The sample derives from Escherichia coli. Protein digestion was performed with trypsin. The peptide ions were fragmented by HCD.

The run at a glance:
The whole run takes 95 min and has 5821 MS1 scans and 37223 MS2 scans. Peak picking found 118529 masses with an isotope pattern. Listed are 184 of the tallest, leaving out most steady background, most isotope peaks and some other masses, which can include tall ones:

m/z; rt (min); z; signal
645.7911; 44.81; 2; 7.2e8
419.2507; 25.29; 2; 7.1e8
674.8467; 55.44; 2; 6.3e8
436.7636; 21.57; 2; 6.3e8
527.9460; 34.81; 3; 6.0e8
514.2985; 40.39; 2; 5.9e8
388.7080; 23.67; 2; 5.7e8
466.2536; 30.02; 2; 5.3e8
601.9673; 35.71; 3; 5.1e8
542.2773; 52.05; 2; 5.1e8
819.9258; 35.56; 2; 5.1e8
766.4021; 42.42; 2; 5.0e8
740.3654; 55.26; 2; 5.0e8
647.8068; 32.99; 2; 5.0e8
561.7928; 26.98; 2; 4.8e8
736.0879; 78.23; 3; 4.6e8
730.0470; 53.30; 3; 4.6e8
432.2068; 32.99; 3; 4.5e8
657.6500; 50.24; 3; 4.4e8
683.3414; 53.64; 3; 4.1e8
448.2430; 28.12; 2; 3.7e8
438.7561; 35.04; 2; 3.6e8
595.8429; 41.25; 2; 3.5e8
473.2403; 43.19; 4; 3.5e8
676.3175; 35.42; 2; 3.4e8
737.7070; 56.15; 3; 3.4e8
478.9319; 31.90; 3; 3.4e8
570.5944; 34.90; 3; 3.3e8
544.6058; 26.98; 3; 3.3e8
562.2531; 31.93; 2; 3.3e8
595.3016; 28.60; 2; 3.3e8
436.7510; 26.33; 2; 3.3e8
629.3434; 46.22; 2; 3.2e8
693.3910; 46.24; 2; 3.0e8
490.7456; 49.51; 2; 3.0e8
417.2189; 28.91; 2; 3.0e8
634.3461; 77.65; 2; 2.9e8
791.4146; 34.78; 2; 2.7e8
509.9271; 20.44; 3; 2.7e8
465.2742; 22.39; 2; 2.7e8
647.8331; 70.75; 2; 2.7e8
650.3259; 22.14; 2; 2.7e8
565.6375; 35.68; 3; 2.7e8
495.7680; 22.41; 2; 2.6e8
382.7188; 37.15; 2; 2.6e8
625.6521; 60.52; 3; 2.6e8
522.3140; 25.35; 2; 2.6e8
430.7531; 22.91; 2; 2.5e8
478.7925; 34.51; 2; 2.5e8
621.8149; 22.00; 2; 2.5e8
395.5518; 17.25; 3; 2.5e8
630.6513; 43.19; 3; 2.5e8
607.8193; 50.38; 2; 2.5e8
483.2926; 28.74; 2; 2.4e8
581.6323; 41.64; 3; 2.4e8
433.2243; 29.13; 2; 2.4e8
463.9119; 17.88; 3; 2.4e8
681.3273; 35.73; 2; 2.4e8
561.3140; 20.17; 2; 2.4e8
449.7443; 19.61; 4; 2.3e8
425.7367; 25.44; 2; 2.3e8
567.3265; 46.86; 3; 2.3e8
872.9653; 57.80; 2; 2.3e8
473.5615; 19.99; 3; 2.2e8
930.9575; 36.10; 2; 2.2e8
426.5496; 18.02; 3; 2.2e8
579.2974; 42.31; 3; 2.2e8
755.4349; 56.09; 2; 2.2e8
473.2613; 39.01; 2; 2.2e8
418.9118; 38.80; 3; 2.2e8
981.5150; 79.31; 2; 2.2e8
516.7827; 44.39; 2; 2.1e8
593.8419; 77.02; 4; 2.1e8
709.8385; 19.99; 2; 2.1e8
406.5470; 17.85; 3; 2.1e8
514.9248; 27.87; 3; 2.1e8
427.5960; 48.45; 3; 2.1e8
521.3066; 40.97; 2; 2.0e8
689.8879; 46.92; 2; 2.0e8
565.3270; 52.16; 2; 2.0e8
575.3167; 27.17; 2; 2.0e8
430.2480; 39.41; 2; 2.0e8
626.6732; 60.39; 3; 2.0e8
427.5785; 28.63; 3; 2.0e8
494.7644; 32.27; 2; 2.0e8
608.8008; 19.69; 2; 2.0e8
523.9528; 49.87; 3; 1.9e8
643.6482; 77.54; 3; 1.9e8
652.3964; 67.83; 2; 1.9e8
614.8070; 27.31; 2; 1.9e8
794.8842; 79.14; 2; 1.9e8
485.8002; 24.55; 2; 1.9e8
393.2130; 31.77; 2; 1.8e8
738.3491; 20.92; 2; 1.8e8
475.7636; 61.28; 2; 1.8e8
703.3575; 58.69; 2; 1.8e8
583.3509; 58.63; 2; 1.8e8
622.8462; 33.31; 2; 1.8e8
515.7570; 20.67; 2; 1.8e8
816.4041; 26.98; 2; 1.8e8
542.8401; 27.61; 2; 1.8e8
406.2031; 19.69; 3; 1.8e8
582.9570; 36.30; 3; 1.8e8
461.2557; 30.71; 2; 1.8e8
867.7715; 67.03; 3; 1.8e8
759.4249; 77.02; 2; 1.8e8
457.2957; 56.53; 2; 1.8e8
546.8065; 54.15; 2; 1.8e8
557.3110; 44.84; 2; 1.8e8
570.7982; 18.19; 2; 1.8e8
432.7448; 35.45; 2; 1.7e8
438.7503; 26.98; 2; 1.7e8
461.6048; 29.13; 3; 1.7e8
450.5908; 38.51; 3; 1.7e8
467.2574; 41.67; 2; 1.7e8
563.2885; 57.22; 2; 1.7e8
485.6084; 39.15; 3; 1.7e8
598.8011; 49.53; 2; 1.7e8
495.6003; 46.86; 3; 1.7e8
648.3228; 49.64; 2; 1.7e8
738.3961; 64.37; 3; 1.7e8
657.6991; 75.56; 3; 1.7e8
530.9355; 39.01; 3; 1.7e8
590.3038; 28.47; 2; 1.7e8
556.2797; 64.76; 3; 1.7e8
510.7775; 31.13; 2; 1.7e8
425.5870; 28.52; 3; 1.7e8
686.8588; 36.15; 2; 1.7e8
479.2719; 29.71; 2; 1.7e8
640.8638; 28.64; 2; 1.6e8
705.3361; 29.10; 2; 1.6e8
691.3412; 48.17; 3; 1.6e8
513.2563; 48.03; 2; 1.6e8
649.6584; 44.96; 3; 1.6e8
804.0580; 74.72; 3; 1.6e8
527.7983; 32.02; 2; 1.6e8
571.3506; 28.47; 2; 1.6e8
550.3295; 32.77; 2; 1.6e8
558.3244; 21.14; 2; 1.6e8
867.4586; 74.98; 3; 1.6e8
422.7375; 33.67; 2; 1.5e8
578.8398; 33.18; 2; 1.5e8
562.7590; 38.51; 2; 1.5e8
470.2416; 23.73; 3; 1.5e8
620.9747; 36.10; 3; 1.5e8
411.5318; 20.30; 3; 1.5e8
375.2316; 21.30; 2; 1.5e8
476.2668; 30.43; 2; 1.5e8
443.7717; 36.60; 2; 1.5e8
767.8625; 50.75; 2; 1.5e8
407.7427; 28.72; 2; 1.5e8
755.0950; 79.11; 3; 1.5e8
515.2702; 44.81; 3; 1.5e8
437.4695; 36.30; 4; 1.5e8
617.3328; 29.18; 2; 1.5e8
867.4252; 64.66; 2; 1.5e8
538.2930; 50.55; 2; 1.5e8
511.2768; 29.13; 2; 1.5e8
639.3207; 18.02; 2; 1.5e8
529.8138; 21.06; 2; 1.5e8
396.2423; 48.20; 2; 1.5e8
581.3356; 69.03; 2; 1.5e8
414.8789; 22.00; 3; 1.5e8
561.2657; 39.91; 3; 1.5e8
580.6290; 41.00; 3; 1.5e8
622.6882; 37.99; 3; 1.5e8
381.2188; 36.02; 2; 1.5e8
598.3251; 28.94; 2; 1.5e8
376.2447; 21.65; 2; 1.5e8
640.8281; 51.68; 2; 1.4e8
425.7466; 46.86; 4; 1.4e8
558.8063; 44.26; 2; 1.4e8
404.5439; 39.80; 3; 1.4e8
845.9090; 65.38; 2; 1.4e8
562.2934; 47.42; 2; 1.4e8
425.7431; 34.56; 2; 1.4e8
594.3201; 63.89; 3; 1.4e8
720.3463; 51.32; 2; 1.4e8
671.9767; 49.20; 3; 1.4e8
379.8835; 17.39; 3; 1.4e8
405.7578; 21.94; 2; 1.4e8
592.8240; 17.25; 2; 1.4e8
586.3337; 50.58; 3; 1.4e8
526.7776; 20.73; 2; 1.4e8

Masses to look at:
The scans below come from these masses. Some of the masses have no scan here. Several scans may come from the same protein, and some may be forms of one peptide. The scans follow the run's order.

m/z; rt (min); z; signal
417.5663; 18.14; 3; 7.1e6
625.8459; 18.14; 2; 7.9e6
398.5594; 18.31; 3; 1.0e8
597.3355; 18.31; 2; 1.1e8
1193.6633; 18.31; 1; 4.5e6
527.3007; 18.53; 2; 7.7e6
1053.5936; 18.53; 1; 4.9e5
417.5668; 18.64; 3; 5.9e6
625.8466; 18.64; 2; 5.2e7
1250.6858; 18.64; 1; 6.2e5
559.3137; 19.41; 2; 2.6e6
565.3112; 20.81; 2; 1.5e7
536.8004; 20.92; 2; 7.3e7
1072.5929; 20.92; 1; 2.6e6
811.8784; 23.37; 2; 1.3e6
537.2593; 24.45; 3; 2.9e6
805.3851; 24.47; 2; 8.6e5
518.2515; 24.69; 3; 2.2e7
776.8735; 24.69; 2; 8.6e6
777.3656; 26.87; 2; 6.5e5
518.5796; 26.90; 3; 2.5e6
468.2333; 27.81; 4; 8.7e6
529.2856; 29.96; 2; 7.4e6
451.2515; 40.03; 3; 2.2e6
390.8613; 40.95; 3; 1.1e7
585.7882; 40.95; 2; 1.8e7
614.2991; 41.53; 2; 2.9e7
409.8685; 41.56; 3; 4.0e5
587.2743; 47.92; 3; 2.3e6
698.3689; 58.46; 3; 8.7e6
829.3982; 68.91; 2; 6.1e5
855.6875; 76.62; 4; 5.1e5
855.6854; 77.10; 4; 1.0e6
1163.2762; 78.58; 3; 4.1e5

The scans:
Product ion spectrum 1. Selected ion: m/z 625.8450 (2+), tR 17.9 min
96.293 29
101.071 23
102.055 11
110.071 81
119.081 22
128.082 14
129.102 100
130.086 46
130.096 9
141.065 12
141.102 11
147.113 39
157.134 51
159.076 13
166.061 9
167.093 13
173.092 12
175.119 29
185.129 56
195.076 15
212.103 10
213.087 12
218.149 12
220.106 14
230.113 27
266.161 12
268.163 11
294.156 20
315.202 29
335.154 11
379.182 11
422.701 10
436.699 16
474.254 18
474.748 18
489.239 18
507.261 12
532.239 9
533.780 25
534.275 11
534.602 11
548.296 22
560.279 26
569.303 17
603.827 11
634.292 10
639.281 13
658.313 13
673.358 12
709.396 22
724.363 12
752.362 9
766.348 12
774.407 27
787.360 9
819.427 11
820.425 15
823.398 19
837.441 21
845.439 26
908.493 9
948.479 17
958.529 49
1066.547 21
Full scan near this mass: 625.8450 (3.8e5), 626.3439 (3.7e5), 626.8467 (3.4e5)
Proposed sequence: LATQQSH[+57.0215]IPAK (likely, 75%); alternatively anything else (unlikely, 25%)
Interpreted peaks:
* 129.102 = y1-H2O
* 110.071 = imm H
* 185.129 = b2
* 157.134 = a2
* 130.086 = y1-NH3
* 147.113 = y1
* 315.202 = y3
* 533.780 = y9^2+
* 101.071 = imm Q
* 709.396 = y6
* 1066.547 = y9
* 823.398 = b7
* 474.748 = y8-NH3^2+
* 474.254 = y8-H2O^2+
* 569.303 = y10^2+
* 948.479 = y8-NH3
* 820.425 = y7-NH3
* 218.149 = y2
* 268.163 = b3-H2O

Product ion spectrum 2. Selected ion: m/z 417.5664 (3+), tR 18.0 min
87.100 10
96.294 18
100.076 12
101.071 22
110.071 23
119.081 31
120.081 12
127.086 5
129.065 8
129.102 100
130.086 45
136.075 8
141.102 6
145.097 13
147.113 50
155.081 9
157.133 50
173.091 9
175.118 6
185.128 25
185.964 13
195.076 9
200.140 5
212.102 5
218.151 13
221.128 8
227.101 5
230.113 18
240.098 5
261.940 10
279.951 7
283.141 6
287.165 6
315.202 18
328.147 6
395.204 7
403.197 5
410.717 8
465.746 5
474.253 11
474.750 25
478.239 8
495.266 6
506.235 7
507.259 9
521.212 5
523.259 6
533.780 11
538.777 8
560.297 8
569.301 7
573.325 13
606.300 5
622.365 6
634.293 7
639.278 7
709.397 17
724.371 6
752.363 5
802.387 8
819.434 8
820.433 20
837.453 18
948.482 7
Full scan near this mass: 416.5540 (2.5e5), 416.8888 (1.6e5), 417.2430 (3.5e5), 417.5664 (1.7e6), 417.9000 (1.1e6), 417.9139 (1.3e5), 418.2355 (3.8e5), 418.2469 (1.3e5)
Proposed sequence: LATQQSH[+57.0215]IPAK (likely, 75%); alternatively anything else (unlikely, 25%)
Interpreted peaks:
* 129.102 = y1-H2O
* 157.133 = a2
* 147.113 = y1
* 130.086 = y1-NH3
* 474.750 = y8-NH3^2+
* 185.128 = b2
* 110.071 = imm H
* 101.071 = imm Q
* 820.433 = y7-NH3
* 315.202 = y3
* 837.453 = y7
* 230.113 = int(TQ)
* 709.397 = y6
* 145.097 = int(AT-CO)
* 218.151 = y2
* 474.253 = y8-H2O^2+
* 533.780 = y9^2+
* 155.081 = int(AT-H2O)
* 173.091 = int(AT)
* 410.717 = y7-NH3^2+
* 560.297 = y10-H2O^2+
* 948.482 = y8-NH3
* 569.301 = y10^2+
* 395.204 = int(SH[+57.0215]I)
* 523.259 = int(QSH[+57.0215]I)
* 622.365 = y5
* 212.102 = int(TQ-H2O)
* 403.197 = b7-H2O^2+
* 200.140 = y2-H2O

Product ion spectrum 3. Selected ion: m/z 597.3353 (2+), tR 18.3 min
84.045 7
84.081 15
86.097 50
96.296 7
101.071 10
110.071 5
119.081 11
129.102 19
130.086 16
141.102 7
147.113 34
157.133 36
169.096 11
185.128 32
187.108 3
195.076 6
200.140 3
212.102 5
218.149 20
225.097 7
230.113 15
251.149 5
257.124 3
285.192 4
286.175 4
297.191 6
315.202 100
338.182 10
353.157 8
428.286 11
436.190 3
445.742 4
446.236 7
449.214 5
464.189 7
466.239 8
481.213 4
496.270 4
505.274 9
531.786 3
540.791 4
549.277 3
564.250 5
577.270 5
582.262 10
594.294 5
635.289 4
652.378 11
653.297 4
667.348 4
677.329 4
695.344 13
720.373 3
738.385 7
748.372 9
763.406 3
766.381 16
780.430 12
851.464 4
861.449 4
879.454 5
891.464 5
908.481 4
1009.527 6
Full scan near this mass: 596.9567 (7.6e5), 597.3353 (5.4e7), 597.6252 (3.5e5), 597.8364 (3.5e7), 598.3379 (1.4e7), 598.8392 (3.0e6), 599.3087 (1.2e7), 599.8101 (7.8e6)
Proposed sequence: LATQQSHIPAK (confident, 99%)
Interpreted peaks:
* 315.202 = y3
* 86.097 = imm L/I
* 157.133 = a2
* 147.113 = y1
* 185.128 = b2
* 218.149 = y2
* 129.102 = y1-H2O
* 130.086 = y1-NH3
* 766.381 = b7
* 84.081 = imm K-NH3
* 230.113 = int(TQ)
* 780.430 = y7
* 428.286 = y4
* 652.378 = y6
* 169.096 = int(PA)
* 101.071 = imm Q
* 338.182 = int(SHI)
* 748.372 = b7-H2O
* 505.274 = y9^2+
* 466.239 = int(QSHI)
* 353.157 = int(QSH)
* 446.236 = y8-NH3^2+
* 141.102 = int(PA-CO)
* 225.097 = int(SH)
* 84.045 = imm Q-NH3
* 738.385 = a7
* 297.191 = y3-H2O
* 110.071 = imm H
* 891.464 = y8-NH3
* 251.149 = int(HI)
* 212.102 = int(TQ-H2O)
* 540.791 = y10^2+
* 481.213 = int(QQSH)
* 496.270 = y9-H2O^2+
* 445.742 = y8-H2O^2+
* 286.175 = b3
* 861.449 = b8-H2O
* 200.140 = y2-H2O
* 257.124 = int(QQ)
* 763.406 = y7-NH3
* 531.786 = y10-H2O^2+

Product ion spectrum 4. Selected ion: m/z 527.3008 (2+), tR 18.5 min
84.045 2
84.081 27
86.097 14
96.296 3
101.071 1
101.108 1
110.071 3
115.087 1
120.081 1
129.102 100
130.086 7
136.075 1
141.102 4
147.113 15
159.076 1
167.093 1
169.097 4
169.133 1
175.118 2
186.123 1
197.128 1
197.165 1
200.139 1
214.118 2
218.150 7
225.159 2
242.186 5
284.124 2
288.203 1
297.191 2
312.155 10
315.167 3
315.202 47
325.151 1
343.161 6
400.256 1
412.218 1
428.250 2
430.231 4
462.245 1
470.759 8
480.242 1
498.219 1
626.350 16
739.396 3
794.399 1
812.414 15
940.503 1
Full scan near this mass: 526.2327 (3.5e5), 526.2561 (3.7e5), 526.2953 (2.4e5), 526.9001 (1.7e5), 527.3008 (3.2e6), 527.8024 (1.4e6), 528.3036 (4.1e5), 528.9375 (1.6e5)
Proposed sequence: IKGEPVDPAK (confident, 99%)
Interpreted peaks:
* 129.102 = y1-H2O
* 315.202 = y3
* 84.081 = imm K-NH3
* 626.350 = y6
* 147.113 = y1
* 812.414 = y8
* 86.097 = imm L/I
* 312.155 = int(PVD)
* 470.759 = y9^2+
* 130.086 = y1-NH3
* 218.150 = y2
* 242.186 = b2
* 430.231 = y4
* 169.097 = int(PA)
* 141.102 = int(PA-CO)
* 315.167 = int(KGE)
* 739.396 = b7
* 297.191 = y3-H2O
* 428.250 = b4
* 284.124 = int(GEP)
* 84.045 = imm E-H2O
* 225.159 = b2-NH3
* 480.242 = int(PVDPA)
* 169.133 = int(PV-CO)
* 197.128 = int(PV)
* 186.123 = int(KG)
* 400.256 = a4
* 200.139 = y2-H2O
* 101.108 = imm K
* 794.399 = y8-H2O
* 462.245 = y9-NH3^2+
* 412.218 = y4-H2O
* 940.503 = y9

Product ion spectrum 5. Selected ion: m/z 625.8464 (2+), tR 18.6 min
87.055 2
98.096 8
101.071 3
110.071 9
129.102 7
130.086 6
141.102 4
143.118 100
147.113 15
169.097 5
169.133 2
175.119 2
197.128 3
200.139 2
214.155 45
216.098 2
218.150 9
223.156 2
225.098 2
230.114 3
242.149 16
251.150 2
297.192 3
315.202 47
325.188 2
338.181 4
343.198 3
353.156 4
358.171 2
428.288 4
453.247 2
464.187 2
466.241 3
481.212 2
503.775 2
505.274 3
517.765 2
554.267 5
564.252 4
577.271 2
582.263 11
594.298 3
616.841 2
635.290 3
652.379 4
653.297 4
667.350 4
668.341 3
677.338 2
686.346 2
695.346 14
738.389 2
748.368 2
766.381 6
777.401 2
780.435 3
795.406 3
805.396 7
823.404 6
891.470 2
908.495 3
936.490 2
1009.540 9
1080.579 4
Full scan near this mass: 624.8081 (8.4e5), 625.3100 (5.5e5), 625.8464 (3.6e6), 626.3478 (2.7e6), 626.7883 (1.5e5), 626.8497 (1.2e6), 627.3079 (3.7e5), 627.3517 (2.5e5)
Compared with scan 3, this peptide measures about 57.02 Da heavier. The peaks in common include that scan's y1, y2, y3, y4, y6, y7 and y9^2+. Shifted by that mass: that scan's b2 to 242.149, b3 to 343.198, b7 to 823.404.
Proposed sequence: [+57.0215]-LATQQSHIPAK (probable, 90%)
Interpreted peaks:
* 143.118 = a1
* 315.202 = y3
* 214.155 = a2
* 242.149 = b2
* 147.113 = y1
* 1009.540 = y9
* 110.071 = imm H
* 218.150 = y2
* 129.102 = y1-H2O
* 805.396 = b7-H2O
* 130.086 = y1-NH3
* 823.404 = b7
* 169.097 = int(PA)
* 338.181 = int(SHI)
* 1080.579 = y10
* 428.288 = y4
* 141.102 = int(PA-CO)
* 652.379 = y6
* 353.156 = int(QSH)
* 780.435 = y7
* 908.495 = y8
* 297.192 = y3-H2O
* 668.341 = b6-H2O
* 466.241 = int(QSHI)
* 795.406 = a7
* 101.071 = imm Q
* 343.198 = b3
* 230.114 = int(TQ)
* 505.274 = y9^2+
* 936.490 = b8
* 216.098 = int(QS)
* 251.150 = int(HI)
* 225.098 = int(SH)
* 325.188 = b3-H2O
* 481.212 = int(QQSH)
* 891.470 = y8-NH3
* 358.171 = int(TQQ)
* 686.346 = b6
* 200.139 = y2-H2O
* 223.156 = int(HI-CO)
* 453.247 = b4-H2O
* 616.841 = precursor-H2O^2+

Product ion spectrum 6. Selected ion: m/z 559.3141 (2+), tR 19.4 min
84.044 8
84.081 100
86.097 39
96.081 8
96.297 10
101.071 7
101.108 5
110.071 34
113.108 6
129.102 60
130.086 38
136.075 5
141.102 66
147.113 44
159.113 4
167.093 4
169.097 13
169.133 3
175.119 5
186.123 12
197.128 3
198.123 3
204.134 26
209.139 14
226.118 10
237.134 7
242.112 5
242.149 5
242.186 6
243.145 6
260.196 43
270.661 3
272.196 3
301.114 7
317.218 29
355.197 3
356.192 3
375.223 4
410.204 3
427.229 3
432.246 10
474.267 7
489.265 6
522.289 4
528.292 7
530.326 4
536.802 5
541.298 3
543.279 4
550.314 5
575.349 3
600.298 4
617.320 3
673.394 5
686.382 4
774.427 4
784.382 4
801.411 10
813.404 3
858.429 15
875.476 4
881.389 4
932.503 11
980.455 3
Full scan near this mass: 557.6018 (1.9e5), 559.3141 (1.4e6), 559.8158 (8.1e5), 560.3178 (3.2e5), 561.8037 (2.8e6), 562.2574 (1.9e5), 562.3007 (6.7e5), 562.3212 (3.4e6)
Proposed sequence: unidentified

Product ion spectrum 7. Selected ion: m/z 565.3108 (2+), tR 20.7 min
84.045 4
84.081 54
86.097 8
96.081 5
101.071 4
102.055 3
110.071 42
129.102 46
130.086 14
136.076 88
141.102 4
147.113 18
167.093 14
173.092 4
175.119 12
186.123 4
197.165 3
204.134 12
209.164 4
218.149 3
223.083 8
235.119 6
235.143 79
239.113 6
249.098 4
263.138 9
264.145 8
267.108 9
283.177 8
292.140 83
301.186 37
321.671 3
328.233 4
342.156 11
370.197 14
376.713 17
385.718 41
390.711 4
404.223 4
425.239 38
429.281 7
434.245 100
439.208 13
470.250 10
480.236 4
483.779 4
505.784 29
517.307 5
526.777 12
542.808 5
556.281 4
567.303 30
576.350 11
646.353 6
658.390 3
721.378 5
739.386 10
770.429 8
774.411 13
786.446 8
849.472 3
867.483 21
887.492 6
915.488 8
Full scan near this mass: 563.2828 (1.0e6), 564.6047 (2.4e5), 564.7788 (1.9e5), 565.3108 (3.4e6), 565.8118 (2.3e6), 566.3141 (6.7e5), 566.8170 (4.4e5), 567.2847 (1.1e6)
Proposed sequence: YVPH[+57.0215]FKPGK (likely, 75%); alternatively anything else (unlikely, 25%)
Interpreted peaks:
* 434.245 = y7^2+
* 136.076 = imm Y
* 292.140 = int(PH[+57.0215])
* 235.143 = a2
* 84.081 = imm K-NH3
* 129.102 = y1-H2O
* 110.071 = imm H
* 385.718 = y6^2+
* 301.186 = y3
* 567.303 = int(PH[+57.0215]FK)
* 867.483 = y7
* 147.113 = y1
* 130.086 = y1-NH3
* 439.208 = int(PH[+57.0215]F)
* 204.134 = y2
* 576.350 = y5
* 342.156 = int(H[+57.0215]F)
* 470.250 = int(H[+57.0215]FK)
* 263.138 = b2
* 770.429 = y6
* 283.177 = y3-H2O
* 264.145 = int(PH[+57.0215]-CO)
* 429.281 = y4
* 721.378 = int(PH[+57.0215]FKPG)
* 186.123 = y2-H2O
* 483.779 = y8^2+

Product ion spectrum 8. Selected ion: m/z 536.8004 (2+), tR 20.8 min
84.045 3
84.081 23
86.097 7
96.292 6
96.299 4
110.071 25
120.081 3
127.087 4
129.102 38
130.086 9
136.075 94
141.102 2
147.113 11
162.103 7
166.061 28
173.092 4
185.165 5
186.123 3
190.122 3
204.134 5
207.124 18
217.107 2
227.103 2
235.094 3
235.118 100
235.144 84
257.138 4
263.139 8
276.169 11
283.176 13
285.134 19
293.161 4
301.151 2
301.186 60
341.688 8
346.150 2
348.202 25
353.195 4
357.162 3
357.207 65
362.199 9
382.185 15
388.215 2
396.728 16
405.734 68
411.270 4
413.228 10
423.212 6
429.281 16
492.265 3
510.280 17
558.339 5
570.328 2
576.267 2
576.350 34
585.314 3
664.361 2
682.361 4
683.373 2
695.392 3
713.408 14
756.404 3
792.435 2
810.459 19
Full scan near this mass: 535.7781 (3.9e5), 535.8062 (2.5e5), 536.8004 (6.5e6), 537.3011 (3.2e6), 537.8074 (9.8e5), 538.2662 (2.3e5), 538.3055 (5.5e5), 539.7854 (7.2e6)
Proposed sequence: YVPHFKPGK (confident, 99%)
Interpreted peaks:
* 235.118 = int(PH)
* 136.075 = imm Y
* 235.144 = a2
* 405.734 = y7^2+
* 357.207 = y6^2+
* 301.186 = y3
* 129.102 = y1-H2O
* 576.350 = y5
* 110.071 = imm H
* 84.081 = imm K-NH3
* 810.459 = y7
* 285.134 = int(HF)
* 207.124 = int(PH-CO)
* 510.280 = int(PHFK)
* 429.281 = y4
* 382.185 = int(PHF)
* 713.408 = y6
* 283.176 = y3-H2O
* 276.169 = int(FK)
* 147.113 = y1
* 413.228 = int(HFK)
* 130.086 = y1-NH3
* 263.139 = b2
* 204.134 = y2
* 411.270 = y4-H2O
* 257.138 = int(HF-CO)
* 186.123 = y2-H2O
* 120.081 = imm F

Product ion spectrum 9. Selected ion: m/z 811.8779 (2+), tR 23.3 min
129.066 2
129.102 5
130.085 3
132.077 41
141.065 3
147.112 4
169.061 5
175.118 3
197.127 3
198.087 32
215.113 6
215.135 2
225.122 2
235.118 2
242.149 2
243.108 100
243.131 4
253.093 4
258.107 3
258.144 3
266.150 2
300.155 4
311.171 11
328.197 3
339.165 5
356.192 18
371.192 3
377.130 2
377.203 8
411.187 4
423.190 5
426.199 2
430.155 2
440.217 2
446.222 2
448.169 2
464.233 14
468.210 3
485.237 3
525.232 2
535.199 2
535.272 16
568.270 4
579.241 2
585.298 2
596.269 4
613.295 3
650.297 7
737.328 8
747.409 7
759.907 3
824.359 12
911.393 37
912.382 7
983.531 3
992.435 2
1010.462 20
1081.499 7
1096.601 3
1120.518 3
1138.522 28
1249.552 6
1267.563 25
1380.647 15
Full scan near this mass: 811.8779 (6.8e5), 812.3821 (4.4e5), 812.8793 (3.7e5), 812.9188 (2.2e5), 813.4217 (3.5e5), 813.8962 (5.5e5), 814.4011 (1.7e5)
Proposed sequence: [+57.0215]-GQIEGAVSSSDASTEK (unlikely, 35%); alternatively anything else (likely, 65%)
Interpreted peaks:
* 243.108 = b2
* 911.393 = y9
* 1138.522 = y12
* 1267.563 = y13
* 1010.462 = y10
* 356.192 = b3
* 535.272 = y5
* 1380.647 = y14
* 464.233 = y4
* 824.359 = y8
* 737.328 = y7
* 377.203 = y3
* 1081.499 = y11
* 650.297 = y6
* 1249.552 = y13-H2O
* 215.113 = a2
* 339.165 = b3-NH3
* 129.102 = y1-H2O
* 243.131 = int(IE)
* 147.112 = y1
* 300.155 = int(IEG)
* 596.269 = b6-NH3
* 613.295 = b6
* 258.144 = y2-H2O
* 468.210 = b4-NH3
* 485.237 = b4
* 1120.518 = y12-H2O
* 258.107 = int(EGA)
* 130.085 = y1-NH3
* 328.197 = a3
* 371.192 = int(QIE)
* 525.232 = b5-NH3
* 242.149 = int(QI)
* 377.130 = int(SSSD)
* 225.122 = int(IE-H2O)
* 129.066 = int(GA)
* 585.298 = a6
* 446.222 = y4-H2O

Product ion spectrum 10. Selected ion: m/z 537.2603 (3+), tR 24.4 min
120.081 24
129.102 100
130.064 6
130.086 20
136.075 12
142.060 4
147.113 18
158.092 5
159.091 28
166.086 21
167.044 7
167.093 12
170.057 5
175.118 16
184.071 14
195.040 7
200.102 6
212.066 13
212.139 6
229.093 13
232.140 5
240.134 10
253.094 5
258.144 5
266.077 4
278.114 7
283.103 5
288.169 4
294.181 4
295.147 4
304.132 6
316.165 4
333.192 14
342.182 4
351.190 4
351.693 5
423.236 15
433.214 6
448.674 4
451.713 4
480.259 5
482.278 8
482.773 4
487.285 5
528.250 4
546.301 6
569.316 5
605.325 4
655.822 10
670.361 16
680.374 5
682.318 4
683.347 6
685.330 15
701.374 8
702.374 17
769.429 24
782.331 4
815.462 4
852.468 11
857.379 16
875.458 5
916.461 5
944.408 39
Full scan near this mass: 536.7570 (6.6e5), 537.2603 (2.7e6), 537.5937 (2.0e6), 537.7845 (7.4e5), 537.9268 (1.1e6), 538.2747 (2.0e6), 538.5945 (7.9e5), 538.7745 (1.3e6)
Proposed sequence: NNAGGHANH[+57.0215]SLFWK (unlikely, 20%); alternatively NNAGGH[+57.0215]ANHSLFWK (unlikely, 15%); alternatively anything else (likely, 65%)
Positional isomers that this scan does not fully resolve.
Interpreted peaks for the first candidate:
* 129.102 = y1-H2O
* 159.091 = imm W
* 120.081 = imm F
* 130.086 = y1-NH3
* 147.113 = y1
* 333.192 = y2
* 212.066 = b2-NH3
* 229.093 = b2
* 655.822 = y11^2+
* 680.374 = y5
* 283.103 = b3-NH3
* 480.259 = y3
* 316.165 = y2-NH3

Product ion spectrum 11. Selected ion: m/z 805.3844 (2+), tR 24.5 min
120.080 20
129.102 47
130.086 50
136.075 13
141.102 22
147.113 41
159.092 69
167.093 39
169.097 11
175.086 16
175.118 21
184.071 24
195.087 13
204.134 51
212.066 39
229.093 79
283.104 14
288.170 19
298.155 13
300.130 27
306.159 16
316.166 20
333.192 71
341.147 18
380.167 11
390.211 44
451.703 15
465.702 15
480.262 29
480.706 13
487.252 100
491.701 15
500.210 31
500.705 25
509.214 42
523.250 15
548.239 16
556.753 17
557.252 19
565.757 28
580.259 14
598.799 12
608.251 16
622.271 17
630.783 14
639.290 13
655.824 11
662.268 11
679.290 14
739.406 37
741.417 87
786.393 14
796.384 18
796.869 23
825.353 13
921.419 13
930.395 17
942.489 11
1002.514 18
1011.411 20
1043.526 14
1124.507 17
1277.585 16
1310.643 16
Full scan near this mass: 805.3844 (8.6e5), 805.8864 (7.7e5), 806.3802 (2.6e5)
Proposed sequence: NNAGGH[+57.0215]ANHSLFWK (likely, 75%); alternatively anything else (unlikely, 25%)
Interpreted peaks:
* 229.093 = b2
* 333.192 = y2
* 159.092 = imm W
* 130.086 = y1-NH3
* 129.102 = y1-H2O
* 509.214 = b10^2+
* 147.113 = y1
* 212.066 = b2-NH3
* 500.210 = b10-H2O^2+
* 480.262 = y3
* 565.757 = b11^2+
* 300.130 = b3
* 500.705 = b10-NH3^2+
* 796.869 = precursor-NH3^2+
* 316.166 = y2-NH3
* 120.080 = imm F
* 557.252 = b11-NH3^2+
* 796.384 = precursor-H2O^2+
* 1002.514 = y8
* 556.753 = b11-H2O^2+
* 930.395 = b9
* 608.251 = b6
* 1277.585 = b12
* 1310.643 = y11
* 465.702 = b9^2+
* 283.104 = b3-NH3
* 630.783 = b12-NH3^2+
* 679.290 = b7
* 580.259 = a6
* 639.290 = b12^2+
* 598.799 = y9^2+
* 662.268 = b7-NH3
* 655.824 = y11^2+
* 380.167 = int(H[+57.0215]AN)

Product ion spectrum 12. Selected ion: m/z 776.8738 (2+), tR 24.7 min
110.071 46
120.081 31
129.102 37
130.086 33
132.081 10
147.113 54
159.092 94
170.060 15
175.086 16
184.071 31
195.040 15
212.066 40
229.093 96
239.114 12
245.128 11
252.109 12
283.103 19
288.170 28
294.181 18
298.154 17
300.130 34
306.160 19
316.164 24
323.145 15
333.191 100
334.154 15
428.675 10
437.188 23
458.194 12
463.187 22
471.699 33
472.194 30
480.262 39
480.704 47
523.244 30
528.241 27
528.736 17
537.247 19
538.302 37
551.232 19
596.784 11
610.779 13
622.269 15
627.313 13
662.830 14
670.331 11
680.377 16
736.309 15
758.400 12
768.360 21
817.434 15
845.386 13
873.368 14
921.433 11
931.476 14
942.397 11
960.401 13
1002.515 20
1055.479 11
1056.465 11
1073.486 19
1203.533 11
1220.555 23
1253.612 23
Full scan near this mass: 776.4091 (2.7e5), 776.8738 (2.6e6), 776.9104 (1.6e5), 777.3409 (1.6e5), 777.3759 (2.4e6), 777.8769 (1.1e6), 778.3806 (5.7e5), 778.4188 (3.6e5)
Proposed sequence: NNAGGHANHSLFWK (confident, 99%)
Interpreted peaks:
* 333.191 = y2
* 229.093 = b2
* 159.092 = imm W
* 147.113 = y1
* 480.704 = b10^2+
* 110.071 = imm H
* 212.066 = b2-NH3
* 480.262 = y3
* 129.102 = y1-H2O
* 300.130 = b3
* 130.086 = y1-NH3
* 471.699 = b10-H2O^2+
* 120.081 = imm F
* 472.194 = b10-NH3^2+
* 528.241 = b11-H2O^2+
* 316.164 = y2-NH3
* 1253.612 = y11
* 437.188 = b9^2+
* 1220.555 = b12
* 768.360 = precursor-NH3^2+
* 1002.515 = y8
* 306.160 = int(FW-CO)
* 551.232 = b6
* 283.103 = b3-NH3
* 537.247 = b11^2+
* 1073.486 = b11
* 528.736 = b11-NH3^2+
* 680.377 = y5
* 622.269 = b7
* 323.145 = int(HAN)
* 334.154 = int(FW)
* 817.434 = y6
* 736.309 = b8
* 662.830 = y12^2+
* 931.476 = y7
* 873.368 = b9
* 610.779 = b12^2+
* 960.401 = b10
* 627.313 = y11^2+
* 252.109 = int(NH)
* 1056.465 = b11-NH3
* 942.397 = b10-H2O
* 1055.479 = b11-H2O
* 1203.533 = b12-NH3
* 428.675 = b9-NH3^2+

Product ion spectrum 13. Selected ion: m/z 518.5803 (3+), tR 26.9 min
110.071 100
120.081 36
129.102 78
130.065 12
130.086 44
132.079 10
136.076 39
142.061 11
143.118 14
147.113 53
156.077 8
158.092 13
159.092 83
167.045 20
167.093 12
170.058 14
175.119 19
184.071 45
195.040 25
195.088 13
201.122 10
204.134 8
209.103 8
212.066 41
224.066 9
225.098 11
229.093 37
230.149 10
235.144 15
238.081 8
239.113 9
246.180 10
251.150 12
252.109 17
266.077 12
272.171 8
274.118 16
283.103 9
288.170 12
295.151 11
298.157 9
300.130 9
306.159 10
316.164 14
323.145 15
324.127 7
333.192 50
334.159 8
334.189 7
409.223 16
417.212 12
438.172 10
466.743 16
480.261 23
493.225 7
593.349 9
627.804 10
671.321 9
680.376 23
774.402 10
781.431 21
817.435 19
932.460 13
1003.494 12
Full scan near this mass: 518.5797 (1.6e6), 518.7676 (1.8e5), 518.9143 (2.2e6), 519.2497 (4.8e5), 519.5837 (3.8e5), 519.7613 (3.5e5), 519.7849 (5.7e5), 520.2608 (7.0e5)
Relative to scan 12, the neutral mass is about 0.99 Da heavier. The peaks in common include that scan's b2, b3, y1, y2, y3, y5 and y6. Moved by the same mass, divided by the ion's charge: scan 12's y7 to 932.460, y8 to 1003.494, y11^2+ to 627.804.
Proposed sequence: NNAGGHAN[+0.9840]HSLFWK (confident, 99%)
Interpreted peaks:
* 110.071 = imm H
* 159.092 = imm W
* 129.102 = y1-H2O
* 147.113 = y1
* 333.192 = y2
* 130.086 = y1-NH3
* 212.066 = b2-NH3
* 229.093 = b2
* 120.081 = imm F
* 680.376 = y5
* 480.261 = y3
* 817.435 = y6
* 252.109 = int(GGH)
* 409.223 = y6^2+
* 323.145 = int(AGGH)
* 316.164 = y2-NH3
* 195.088 = int(GH)
* 932.460 = y7
* 167.093 = int(GH-CO)
* 1003.494 = y8
* 225.098 = int(HS)
* 627.804 = y11^2+
* 201.122 = int(SL)
* 593.349 = y4
* 300.130 = b3
* 283.103 = b3-NH3
* 209.103 = int(HA)
* 324.127 = int(HAN[+0.9840])

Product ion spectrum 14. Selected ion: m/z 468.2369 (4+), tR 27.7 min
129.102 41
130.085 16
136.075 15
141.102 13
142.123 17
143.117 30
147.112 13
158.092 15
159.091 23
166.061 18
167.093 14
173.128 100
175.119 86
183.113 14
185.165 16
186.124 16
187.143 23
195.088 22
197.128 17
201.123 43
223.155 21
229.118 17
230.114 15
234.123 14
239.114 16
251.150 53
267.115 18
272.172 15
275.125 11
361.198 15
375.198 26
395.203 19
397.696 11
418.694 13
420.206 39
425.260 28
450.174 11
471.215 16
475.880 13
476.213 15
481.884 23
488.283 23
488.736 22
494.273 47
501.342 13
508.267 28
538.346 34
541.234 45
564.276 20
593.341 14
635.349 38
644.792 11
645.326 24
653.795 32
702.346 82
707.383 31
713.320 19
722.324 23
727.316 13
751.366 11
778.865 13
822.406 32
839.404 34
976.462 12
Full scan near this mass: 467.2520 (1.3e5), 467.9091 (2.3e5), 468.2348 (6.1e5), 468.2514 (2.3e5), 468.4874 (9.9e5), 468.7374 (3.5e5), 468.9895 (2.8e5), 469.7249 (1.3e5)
Proposed sequence: ITVLHTNDHHGHFWR (confident, 99%)
Interpreted peaks:
* 175.119 = y1
* 702.346 = y5
* 420.206 = y6^2+
* 839.404 = y6
* 653.795 = y10^2+
* 508.267 = y3
* 645.326 = y4
* 159.091 = imm W
* 187.143 = a2
* 481.884 = y11^3+
* 722.324 = y11^2+
* 488.736 = y7^2+
* 713.320 = y11-H2O^2+
* 197.128 = b2-H2O
* 471.215 = int(HFW)
* 361.198 = y2
* 158.092 = y1-NH3
* 778.865 = y12^2+
* 976.462 = y7
* 644.792 = y10-H2O^2+

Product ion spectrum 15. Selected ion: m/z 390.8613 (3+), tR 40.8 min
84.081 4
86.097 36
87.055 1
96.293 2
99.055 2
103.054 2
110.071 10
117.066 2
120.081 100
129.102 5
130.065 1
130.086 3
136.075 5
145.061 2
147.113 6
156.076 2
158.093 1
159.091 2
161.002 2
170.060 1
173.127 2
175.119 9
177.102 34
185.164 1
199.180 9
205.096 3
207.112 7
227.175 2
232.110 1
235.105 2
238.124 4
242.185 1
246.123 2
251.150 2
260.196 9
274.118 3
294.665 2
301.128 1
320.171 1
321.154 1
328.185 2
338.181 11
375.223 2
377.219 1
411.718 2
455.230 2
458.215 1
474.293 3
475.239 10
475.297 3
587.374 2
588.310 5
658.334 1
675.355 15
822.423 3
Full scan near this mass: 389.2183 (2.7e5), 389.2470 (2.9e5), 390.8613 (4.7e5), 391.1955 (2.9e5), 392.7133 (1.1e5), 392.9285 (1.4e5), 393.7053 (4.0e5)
Proposed sequence: GFGSFSLHYR (confident, 99%)
Interpreted peaks:
* 120.081 = imm F
* 86.097 = imm L/I
* 177.102 = a2
* 675.355 = y5
* 338.181 = y2
* 110.071 = imm H
* 475.239 = y3
* 175.119 = y1
* 207.112 = int(SF-CO)
* 136.075 = imm Y
* 238.124 = y3^2+
* 822.423 = y6
* 205.096 = b2
* 117.066 = int(GS-CO)
* 235.105 = int(SF)
* 411.718 = y6^2+
* 455.230 = y7^2+
* 145.061 = int(GS)
* 294.665 = y4^2+
* 251.150 = int(LH)
* 158.093 = y1-NH3
* 301.128 = int(HY)
* 458.215 = y3-NH3
* 658.334 = y5-NH3
* 321.154 = y2-NH3
* 320.171 = y2-H2O

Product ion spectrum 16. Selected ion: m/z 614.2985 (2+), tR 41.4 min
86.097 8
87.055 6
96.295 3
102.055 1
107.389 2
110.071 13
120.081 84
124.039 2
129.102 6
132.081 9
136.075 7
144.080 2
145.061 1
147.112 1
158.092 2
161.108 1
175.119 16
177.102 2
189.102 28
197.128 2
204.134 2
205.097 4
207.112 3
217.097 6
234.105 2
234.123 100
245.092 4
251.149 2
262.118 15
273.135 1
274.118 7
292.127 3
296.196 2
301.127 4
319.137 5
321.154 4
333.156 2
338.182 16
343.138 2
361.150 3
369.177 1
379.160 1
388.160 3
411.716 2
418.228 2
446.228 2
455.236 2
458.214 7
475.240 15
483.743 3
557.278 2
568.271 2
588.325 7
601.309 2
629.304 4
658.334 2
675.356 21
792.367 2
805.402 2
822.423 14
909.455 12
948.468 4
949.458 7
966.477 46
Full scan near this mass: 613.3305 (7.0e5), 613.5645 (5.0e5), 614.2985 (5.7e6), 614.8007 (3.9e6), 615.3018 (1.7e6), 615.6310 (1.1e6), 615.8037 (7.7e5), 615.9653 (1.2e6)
Against scan 15, the neutral mass is about 57.02 Da heavier. Recurring here: that scan's y1, y2, y3, y5, y6, y6^2+ and y7^2+. Moved by the same mass: that scan's b2 to 262.118.
Proposed sequence: [+57.0215]-GFGSFSLHYR (likely, 75%); alternatively anything else (unlikely, 25%)
Interpreted peaks:
* 234.123 = a2
* 120.081 = imm F
* 966.477 = y8
* 675.356 = y5
* 338.182 = y2
* 175.119 = y1
* 262.118 = b2
* 475.240 = y3
* 822.423 = y6
* 110.071 = imm H
* 909.455 = y7
* 86.097 = imm L/I
* 949.458 = y8-NH3
* 588.325 = y4
* 274.118 = int(FGS-H2O)
* 136.075 = imm Y
* 458.214 = y3-NH3
* 87.055 = a1
* 319.137 = b3
* 948.468 = y8-H2O
* 205.097 = int(FG)
* 301.127 = b3-H2O
* 321.154 = y2-NH3
* 388.160 = b4-H2O
* 292.127 = int(FGS)
* 483.743 = y8^2+
* 411.716 = y6^2+
* 658.334 = y5-NH3
* 158.092 = y1-NH3
* 177.102 = int(FG-CO)
* 446.228 = y7-H2O^2+
* 557.278 = y9^2+
* 251.149 = int(LH)
* 455.236 = y7^2+
* 805.402 = y6-NH3
* 379.160 = int(GSFS)
* 145.061 = int(GS)

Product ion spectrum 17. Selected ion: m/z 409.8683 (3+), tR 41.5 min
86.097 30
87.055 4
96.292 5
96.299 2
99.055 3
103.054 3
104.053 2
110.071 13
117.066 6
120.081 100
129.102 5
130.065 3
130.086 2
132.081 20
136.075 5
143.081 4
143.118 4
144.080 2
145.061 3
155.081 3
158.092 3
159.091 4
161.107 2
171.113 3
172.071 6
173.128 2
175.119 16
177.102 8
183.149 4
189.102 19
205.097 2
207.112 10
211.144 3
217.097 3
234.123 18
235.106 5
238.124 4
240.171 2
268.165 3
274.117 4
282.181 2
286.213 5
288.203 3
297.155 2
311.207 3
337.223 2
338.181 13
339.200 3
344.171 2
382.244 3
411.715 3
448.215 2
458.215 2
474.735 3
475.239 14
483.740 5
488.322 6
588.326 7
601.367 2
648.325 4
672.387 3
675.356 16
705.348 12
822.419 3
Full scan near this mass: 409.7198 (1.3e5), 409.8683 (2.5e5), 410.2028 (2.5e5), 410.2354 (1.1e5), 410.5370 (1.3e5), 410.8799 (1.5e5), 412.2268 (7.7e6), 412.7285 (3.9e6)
Proposed sequence: no confident match

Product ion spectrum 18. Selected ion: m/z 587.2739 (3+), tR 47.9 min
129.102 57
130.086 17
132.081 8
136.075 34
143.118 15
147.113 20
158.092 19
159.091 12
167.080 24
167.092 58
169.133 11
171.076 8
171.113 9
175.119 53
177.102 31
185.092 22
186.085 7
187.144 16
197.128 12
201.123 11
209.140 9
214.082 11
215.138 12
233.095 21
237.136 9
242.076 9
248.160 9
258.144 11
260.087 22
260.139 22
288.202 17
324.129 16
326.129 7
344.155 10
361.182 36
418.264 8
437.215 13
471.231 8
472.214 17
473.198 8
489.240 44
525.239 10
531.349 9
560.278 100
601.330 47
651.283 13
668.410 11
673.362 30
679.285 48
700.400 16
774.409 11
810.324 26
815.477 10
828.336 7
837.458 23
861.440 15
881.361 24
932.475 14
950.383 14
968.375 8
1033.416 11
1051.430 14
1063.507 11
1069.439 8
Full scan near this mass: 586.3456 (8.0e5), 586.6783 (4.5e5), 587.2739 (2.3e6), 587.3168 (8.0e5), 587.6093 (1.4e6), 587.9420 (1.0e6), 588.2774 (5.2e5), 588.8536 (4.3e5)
Proposed sequence: [+57.0215]-EMLEHMASTLAQGER (possible, 50%); alternatively EMLEH[+57.0215]MASTLAQGER (unlikely, 20%); alternatively anything else (unlikely, 30%)
Positional isomers that this scan does not fully resolve.
Interpreted peaks for the first candidate:
* 560.278 = y5
* 175.119 = y1
* 679.285 = b5-H2O
* 489.240 = y4
* 361.182 = y3
* 673.362 = y6
* 810.324 = b6-H2O
* 881.361 = b7-H2O
* 158.092 = y1-NH3
* 472.214 = y4-NH3
* 861.440 = y8
* 932.475 = y9
* 774.409 = y7
* 344.155 = y3-NH3
* 471.231 = y4-H2O
* 1069.439 = b9-H2O
* 828.336 = b6

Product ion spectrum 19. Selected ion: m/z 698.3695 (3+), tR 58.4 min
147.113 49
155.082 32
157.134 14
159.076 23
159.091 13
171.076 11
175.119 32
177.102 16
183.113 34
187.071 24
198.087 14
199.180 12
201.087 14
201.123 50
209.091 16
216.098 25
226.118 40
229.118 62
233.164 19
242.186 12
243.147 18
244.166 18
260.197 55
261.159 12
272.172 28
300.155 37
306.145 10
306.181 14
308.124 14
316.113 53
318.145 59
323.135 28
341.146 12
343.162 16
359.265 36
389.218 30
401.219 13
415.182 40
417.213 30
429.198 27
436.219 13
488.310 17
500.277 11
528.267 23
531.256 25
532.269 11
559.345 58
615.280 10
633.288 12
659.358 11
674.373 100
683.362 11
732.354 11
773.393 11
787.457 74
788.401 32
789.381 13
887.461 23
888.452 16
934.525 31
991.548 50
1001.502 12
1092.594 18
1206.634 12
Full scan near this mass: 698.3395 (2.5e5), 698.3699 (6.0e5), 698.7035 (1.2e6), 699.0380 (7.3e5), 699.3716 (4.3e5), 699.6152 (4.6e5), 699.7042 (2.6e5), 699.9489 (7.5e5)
Proposed sequence: LDNKPGYVNTGFIDAEVLK (confident, 99%)
Interpreted peaks:
* 674.373 = y6
* 787.457 = y7
* 229.118 = b2
* 318.145 = int(PGY)
* 559.345 = y5
* 260.197 = y2
* 316.113 = int(DAE)
* 201.123 = a2
* 991.548 = y9
* 147.113 = y1
* 415.182 = int(DAEV)
* 300.155 = int(IDA)
* 359.265 = y3
* 788.401 = b7
* 155.082 = int(PG)
* 934.525 = y8
* 417.213 = int(PGYV)
* 429.198 = int(IDAE)
* 216.098 = int(NT)
* 531.256 = int(PGYVN)
* 187.071 = int(DA)
* 887.461 = b8
* 159.076 = int(TG)
* 233.164 = int(FI-CO)
* 243.147 = int(NK)
* 1092.594 = y10
* 488.310 = y4
* 343.162 = b3
* 201.087 = int(AE)
* 198.087 = int(NT-H2O)
* 1206.634 = y11
* 1001.502 = b9
* 261.159 = int(FI)
* 242.186 = y2-H2O
* 306.145 = int(TGF)

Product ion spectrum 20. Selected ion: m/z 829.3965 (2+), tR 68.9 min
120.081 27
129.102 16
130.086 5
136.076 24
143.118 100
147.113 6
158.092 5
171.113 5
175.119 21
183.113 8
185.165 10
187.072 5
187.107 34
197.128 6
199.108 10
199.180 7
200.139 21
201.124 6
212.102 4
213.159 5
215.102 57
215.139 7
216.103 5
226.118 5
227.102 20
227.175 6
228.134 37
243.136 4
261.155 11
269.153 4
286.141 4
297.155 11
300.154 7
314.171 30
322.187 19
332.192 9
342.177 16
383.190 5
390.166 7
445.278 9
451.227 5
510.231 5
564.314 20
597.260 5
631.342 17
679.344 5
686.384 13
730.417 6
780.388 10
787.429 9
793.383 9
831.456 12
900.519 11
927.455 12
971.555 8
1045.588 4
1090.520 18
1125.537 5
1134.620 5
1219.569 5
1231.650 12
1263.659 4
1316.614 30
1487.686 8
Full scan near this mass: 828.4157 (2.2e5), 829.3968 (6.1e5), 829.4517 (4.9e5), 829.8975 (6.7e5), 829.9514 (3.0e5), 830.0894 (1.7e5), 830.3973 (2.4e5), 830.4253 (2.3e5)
Proposed sequence: [+57.0215]-IGNPEYFTDIEFR (probable, 90%)
Interpreted peaks:
* 143.118 = a1
* 228.134 = b2
* 1316.614 = y10
* 120.081 = imm F
* 136.076 = imm Y
* 200.139 = a2
* 175.119 = y1
* 564.314 = y4
* 227.102 = int(PE)
* 322.187 = y2
* 1090.520 = y8
* 342.177 = b3
* 927.455 = y7
* 199.108 = int(PE-CO)
* 780.388 = y6
* 1487.686 = y12
* 390.166 = int(PEY)
* 215.139 = int(IE-CO)
* 171.113 = b1
* 1219.569 = y9
* 158.092 = y1-NH3
* 679.344 = y5
* 451.227 = y3
* 243.136 = int(IE)
* 212.102 = int(NP)

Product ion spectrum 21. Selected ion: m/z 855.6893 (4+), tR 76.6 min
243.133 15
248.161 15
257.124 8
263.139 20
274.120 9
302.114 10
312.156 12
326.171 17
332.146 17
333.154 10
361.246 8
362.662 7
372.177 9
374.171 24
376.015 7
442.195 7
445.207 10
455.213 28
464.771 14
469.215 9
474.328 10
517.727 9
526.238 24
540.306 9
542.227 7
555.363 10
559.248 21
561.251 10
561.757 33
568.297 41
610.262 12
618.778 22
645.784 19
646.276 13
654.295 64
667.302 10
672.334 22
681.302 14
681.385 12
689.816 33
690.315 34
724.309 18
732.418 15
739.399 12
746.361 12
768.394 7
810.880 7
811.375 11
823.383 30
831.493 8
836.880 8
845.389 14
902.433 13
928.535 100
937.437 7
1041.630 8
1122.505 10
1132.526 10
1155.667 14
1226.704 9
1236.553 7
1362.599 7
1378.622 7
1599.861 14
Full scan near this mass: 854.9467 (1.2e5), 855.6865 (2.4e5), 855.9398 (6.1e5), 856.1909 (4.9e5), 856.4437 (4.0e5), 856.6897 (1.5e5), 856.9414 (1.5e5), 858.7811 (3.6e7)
Proposed sequence: [+57.0215]-HHQTYVNNANAALESLPEFANLPVEELITK (possible, 60%); alternatively HH[+57.0215]QTYVNNANAALESLPEFANLPVEELITK (unlikely, 5%); alternatively H[+57.0215]HQTYVNNANAALESLPEFANLPVEELITK (unlikely, 5%); alternatively anything else (unlikely, 30%)
Positional isomers that this scan does not fully resolve.
Interpreted peaks for the first candidate:
* 928.535 = y8
* 654.295 = b11^2+
* 568.297 = int(PVEEL)
* 690.315 = b12^2+ iso1
* 689.816 = b12^2+
* 561.757 = b9^2+
* 823.383 = b6
* 455.213 = int(PVEE)
* 526.238 = b8^2+
* 374.171 = int(PEF)
* 618.778 = b10^2+
* 672.334 = int(PEFANL)
* 559.248 = int(PEFAN)
* 263.139 = int(YV)
* 645.784 = b11-NH3^2+
* 724.309 = b5
* 326.171 = int(PVE)
* 332.146 = b2
* 243.133 = int(LE)
* 248.161 = y2
* 732.418 = y6
* 845.389 = b15-H2O^2+
* 681.302 = b12-NH3^2+
* 1599.861 = y14
* 1155.667 = y10
* 464.771 = y8^2+
* 902.433 = b16-NH3^2+
* 681.385 = int(PVEELI)
* 746.361 = b13^2+
* 610.262 = b10-NH3^2+
* 811.375 = b14^2+ iso1
* 1122.505 = b9
* 445.207 = int(PEFA)
* 474.328 = y4
* 333.154 = int(FAN)
* 561.251 = b4
* 469.215 = b7^2+
* 517.727 = b8-NH3^2+
* 372.177 = int(EEL)
* 1226.704 = y11
* 361.246 = y3
* 1041.630 = y9
* 257.124 = int(ANA)
* 442.195 = b3-H2O
* 937.437 = b7
* 1236.553 = b10
* 810.880 = b14^2+
* 1378.622 = b12
* 362.662 = b5^2+

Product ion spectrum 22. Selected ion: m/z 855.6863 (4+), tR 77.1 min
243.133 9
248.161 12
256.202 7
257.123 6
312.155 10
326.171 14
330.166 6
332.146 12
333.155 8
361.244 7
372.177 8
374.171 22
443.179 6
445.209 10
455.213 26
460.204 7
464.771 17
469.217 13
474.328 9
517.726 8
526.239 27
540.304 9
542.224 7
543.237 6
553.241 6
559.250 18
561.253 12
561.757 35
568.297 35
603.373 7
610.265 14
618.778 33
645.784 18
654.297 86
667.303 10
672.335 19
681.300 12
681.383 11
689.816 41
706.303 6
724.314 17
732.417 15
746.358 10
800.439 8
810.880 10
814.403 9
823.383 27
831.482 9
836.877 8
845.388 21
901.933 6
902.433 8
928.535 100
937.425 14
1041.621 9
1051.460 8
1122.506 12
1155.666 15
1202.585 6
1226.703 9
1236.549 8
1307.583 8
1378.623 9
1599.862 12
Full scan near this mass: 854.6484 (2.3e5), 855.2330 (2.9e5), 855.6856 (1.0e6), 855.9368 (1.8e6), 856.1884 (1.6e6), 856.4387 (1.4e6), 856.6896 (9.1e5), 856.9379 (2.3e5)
Proposed sequence: [+57.0215]-HHQTYVNNANAALESLPEFANLPVEELITK (likely, 70%); alternatively anything else (unlikely, 30%)
Interpreted peaks:
* 928.535 = y8
* 654.297 = b11^2+
* 689.816 = b12^2+
* 568.297 = int(PVEEL)
* 561.757 = b9^2+
* 618.778 = b10^2+
* 526.239 = b8^2+
* 823.383 = b6
* 455.213 = int(PVEE)
* 374.171 = int(PEF)
* 845.388 = b15-H2O^2+
* 672.335 = int(PEFANL)
* 645.784 = b11-NH3^2+
* 559.250 = int(PEFAN)
* 724.314 = b5
* 464.771 = y8^2+
* 1155.666 = y10
* 732.417 = y6
* 937.425 = b7
* 326.171 = int(PVE)
* 610.265 = b10-NH3^2+
* 469.217 = b7^2+
* 681.300 = b12-NH3^2+
* 248.161 = y2
* 1599.862 = y14
* 561.253 = b4
* 332.146 = b2
* 1122.506 = b9
* 681.383 = int(PVEELI)
* 746.358 = b13^2+
* 312.155 = int(LES-H2O)
* 810.880 = b14^2+
* 445.209 = int(PEFA)
* 1041.621 = y9
* 474.328 = y4
* 243.133 = int(LE)
* 1378.623 = b12
* 831.482 = y7
* 1226.703 = y11
* 333.155 = int(FAN)
* 517.726 = b8-NH3^2+
* 902.433 = b16-H2O^2+ iso1
* 800.439 = y14^2+
* 372.177 = int(EEL)
* 1307.583 = b11
* 1051.460 = b8
* 1236.549 = b10
* 361.244 = y3
* 603.373 = y5
* 460.204 = b3
* 901.933 = b16-H2O^2+
* 257.123 = int(ANA)
* 443.179 = b3-NH3
* 553.241 = b9-NH3^2+
* 706.303 = b5-H2O
* 543.237 = b4-H2O
* 330.166 = int(LES)

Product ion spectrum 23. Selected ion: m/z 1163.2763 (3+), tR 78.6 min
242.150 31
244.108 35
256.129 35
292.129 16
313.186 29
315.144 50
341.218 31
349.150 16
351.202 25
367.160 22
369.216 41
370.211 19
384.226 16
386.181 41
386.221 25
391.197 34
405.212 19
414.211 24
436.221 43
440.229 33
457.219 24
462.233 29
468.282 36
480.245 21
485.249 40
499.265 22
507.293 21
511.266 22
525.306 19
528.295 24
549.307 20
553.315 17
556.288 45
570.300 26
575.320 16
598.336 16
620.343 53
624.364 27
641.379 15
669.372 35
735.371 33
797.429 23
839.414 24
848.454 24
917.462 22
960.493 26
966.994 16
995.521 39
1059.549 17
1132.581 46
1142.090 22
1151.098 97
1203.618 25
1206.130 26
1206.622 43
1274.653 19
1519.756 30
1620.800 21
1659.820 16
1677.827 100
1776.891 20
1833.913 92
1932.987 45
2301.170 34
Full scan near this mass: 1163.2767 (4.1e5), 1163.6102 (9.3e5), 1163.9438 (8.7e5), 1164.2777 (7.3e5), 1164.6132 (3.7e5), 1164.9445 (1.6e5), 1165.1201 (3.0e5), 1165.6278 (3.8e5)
Proposed sequence: AVGWAALQYVQPGTIVGVGTGSTAAHFIDALGTMK (confident, 99%)
Interpreted peaks:
* 1677.827 = y17
* 1151.098 = y24^2+
* 1833.913 = y19
* 620.343 = y6
* 315.144 = int(GWA)
* 1132.581 = y10
* 1932.987 = y20
* 556.288 = b6
* 436.221 = y4
* 1206.622 = y25-NH3^2+
* 386.181 = int(GWAA)
* 485.249 = b5
* 995.521 = y9
* 468.282 = int(PGTIV)
* 669.372 = b7
* 244.108 = int(GW)
* 256.129 = int(PGT)
* 391.197 = int(QYV)
* 2301.170 = y24
* 735.371 = y7
* 242.150 = int(LQ)
* 1519.756 = y15
* 313.186 = int(ALQ)
* 960.493 = b9
* 1206.130 = y25-H2O^2+
* 386.221 = a4
* 1203.618 = y11
* 848.454 = y8
* 528.295 = a6
* 839.414 = y17^2+
* 414.211 = b4
* 797.429 = b8
* 917.462 = y19^2+
* 1142.090 = y24-H2O^2+
* 1620.800 = y16
* 1776.891 = y18
* 549.307 = y5
* 405.212 = int(LQY)
* 1274.653 = y12
* 525.306 = int(PGTIVG)
* 966.994 = y20^2+
* 1659.820 = y17-H2O
* 292.129 = int(QY)
* 384.226 = int(AALQ)
* 641.379 = a7

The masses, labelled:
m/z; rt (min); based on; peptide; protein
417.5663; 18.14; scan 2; LATQQSH[+57.0215]IPAK (uncertain); ihfB, if the peptide is right
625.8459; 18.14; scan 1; LATQQSH[+57.0215]IPAK (uncertain); ihfB, if the peptide is right
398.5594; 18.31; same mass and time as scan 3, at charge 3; LATQQSHIPAK; ihfB
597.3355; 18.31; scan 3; LATQQSHIPAK; ihfB
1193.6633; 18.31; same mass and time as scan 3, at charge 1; LATQQSHIPAK; ihfB
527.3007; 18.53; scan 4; IKGEPVDPAK; ushA
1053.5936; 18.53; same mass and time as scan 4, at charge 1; IKGEPVDPAK; ushA
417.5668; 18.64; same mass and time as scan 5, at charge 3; [+57.0215]-LATQQSHIPAK; ihfB
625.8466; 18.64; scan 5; [+57.0215]-LATQQSHIPAK; ihfB
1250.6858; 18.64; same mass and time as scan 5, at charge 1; [+57.0215]-LATQQSHIPAK; ihfB
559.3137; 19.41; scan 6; unknown; -
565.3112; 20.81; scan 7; YVPH[+57.0215]FKPGK (uncertain); ihfB, if the peptide is right
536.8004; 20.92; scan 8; YVPHFKPGK; ihfB
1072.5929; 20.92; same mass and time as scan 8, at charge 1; YVPHFKPGK; ihfB
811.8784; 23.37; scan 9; [+57.0215]-GQIEGAVSSSDASTEK (only a guess); rpiA, if the peptide is right
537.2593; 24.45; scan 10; NNAGGHANH[+57.0215]SLFWK (only a guess); sodA, if the peptide is right
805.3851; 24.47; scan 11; NNAGGH[+57.0215]ANHSLFWK (uncertain); sodA, if the peptide is right
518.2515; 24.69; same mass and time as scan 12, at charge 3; NNAGGHANHSLFWK; sodA
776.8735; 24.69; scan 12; NNAGGHANHSLFWK; sodA
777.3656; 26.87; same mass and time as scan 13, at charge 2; NNAGGHAN[+0.9840]HSLFWK; sodA
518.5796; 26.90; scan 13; NNAGGHAN[+0.9840]HSLFWK; sodA
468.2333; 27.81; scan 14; ITVLHTNDHHGHFWR; ushA
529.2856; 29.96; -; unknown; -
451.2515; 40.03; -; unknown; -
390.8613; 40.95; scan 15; GFGSFSLHYR; ihfB
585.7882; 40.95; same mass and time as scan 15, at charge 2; GFGSFSLHYR; ihfB
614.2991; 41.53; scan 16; [+57.0215]-GFGSFSLHYR (uncertain); ihfB, if the peptide is right
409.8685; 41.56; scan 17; unknown; -
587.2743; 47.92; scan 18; [+57.0215]-EMLEHMASTLAQGER (uncertain); ihfB, if the peptide is right
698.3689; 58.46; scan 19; LDNKPGYVNTGFIDAEVLK; ushA
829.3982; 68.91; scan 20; [+57.0215]-IGNPEYFTDIEFR; ushA
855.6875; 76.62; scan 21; [+57.0215]-HHQTYVNNANAALESLPEFANLPVEELITK (uncertain); sodA, if the peptide is right
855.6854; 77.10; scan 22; [+57.0215]-HHQTYVNNANAALESLPEFANLPVEELITK (uncertain); sodA, if the peptide is right
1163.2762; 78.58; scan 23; AVGWAALQYVQPGTIVGVGTGSTAAHFIDALGTMK; rpiA

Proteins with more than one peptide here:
- Scans 3, 5, 8 and 15: 3 peptides of Integration host factor subunit beta (ihfB, P0A6Y3). These scans cover residues 10-20, 47-56 and 76-84 of its 94 residues. Scans 1, 2, 7, 16 and 18 may belong here too.
- Scans 4, 14, 19 and 20: 4 peptides of Protein UshA (ushA, P07024). These scans cover residues 34-48, 178-190, 480-489 and 509-527 of its 550 residues.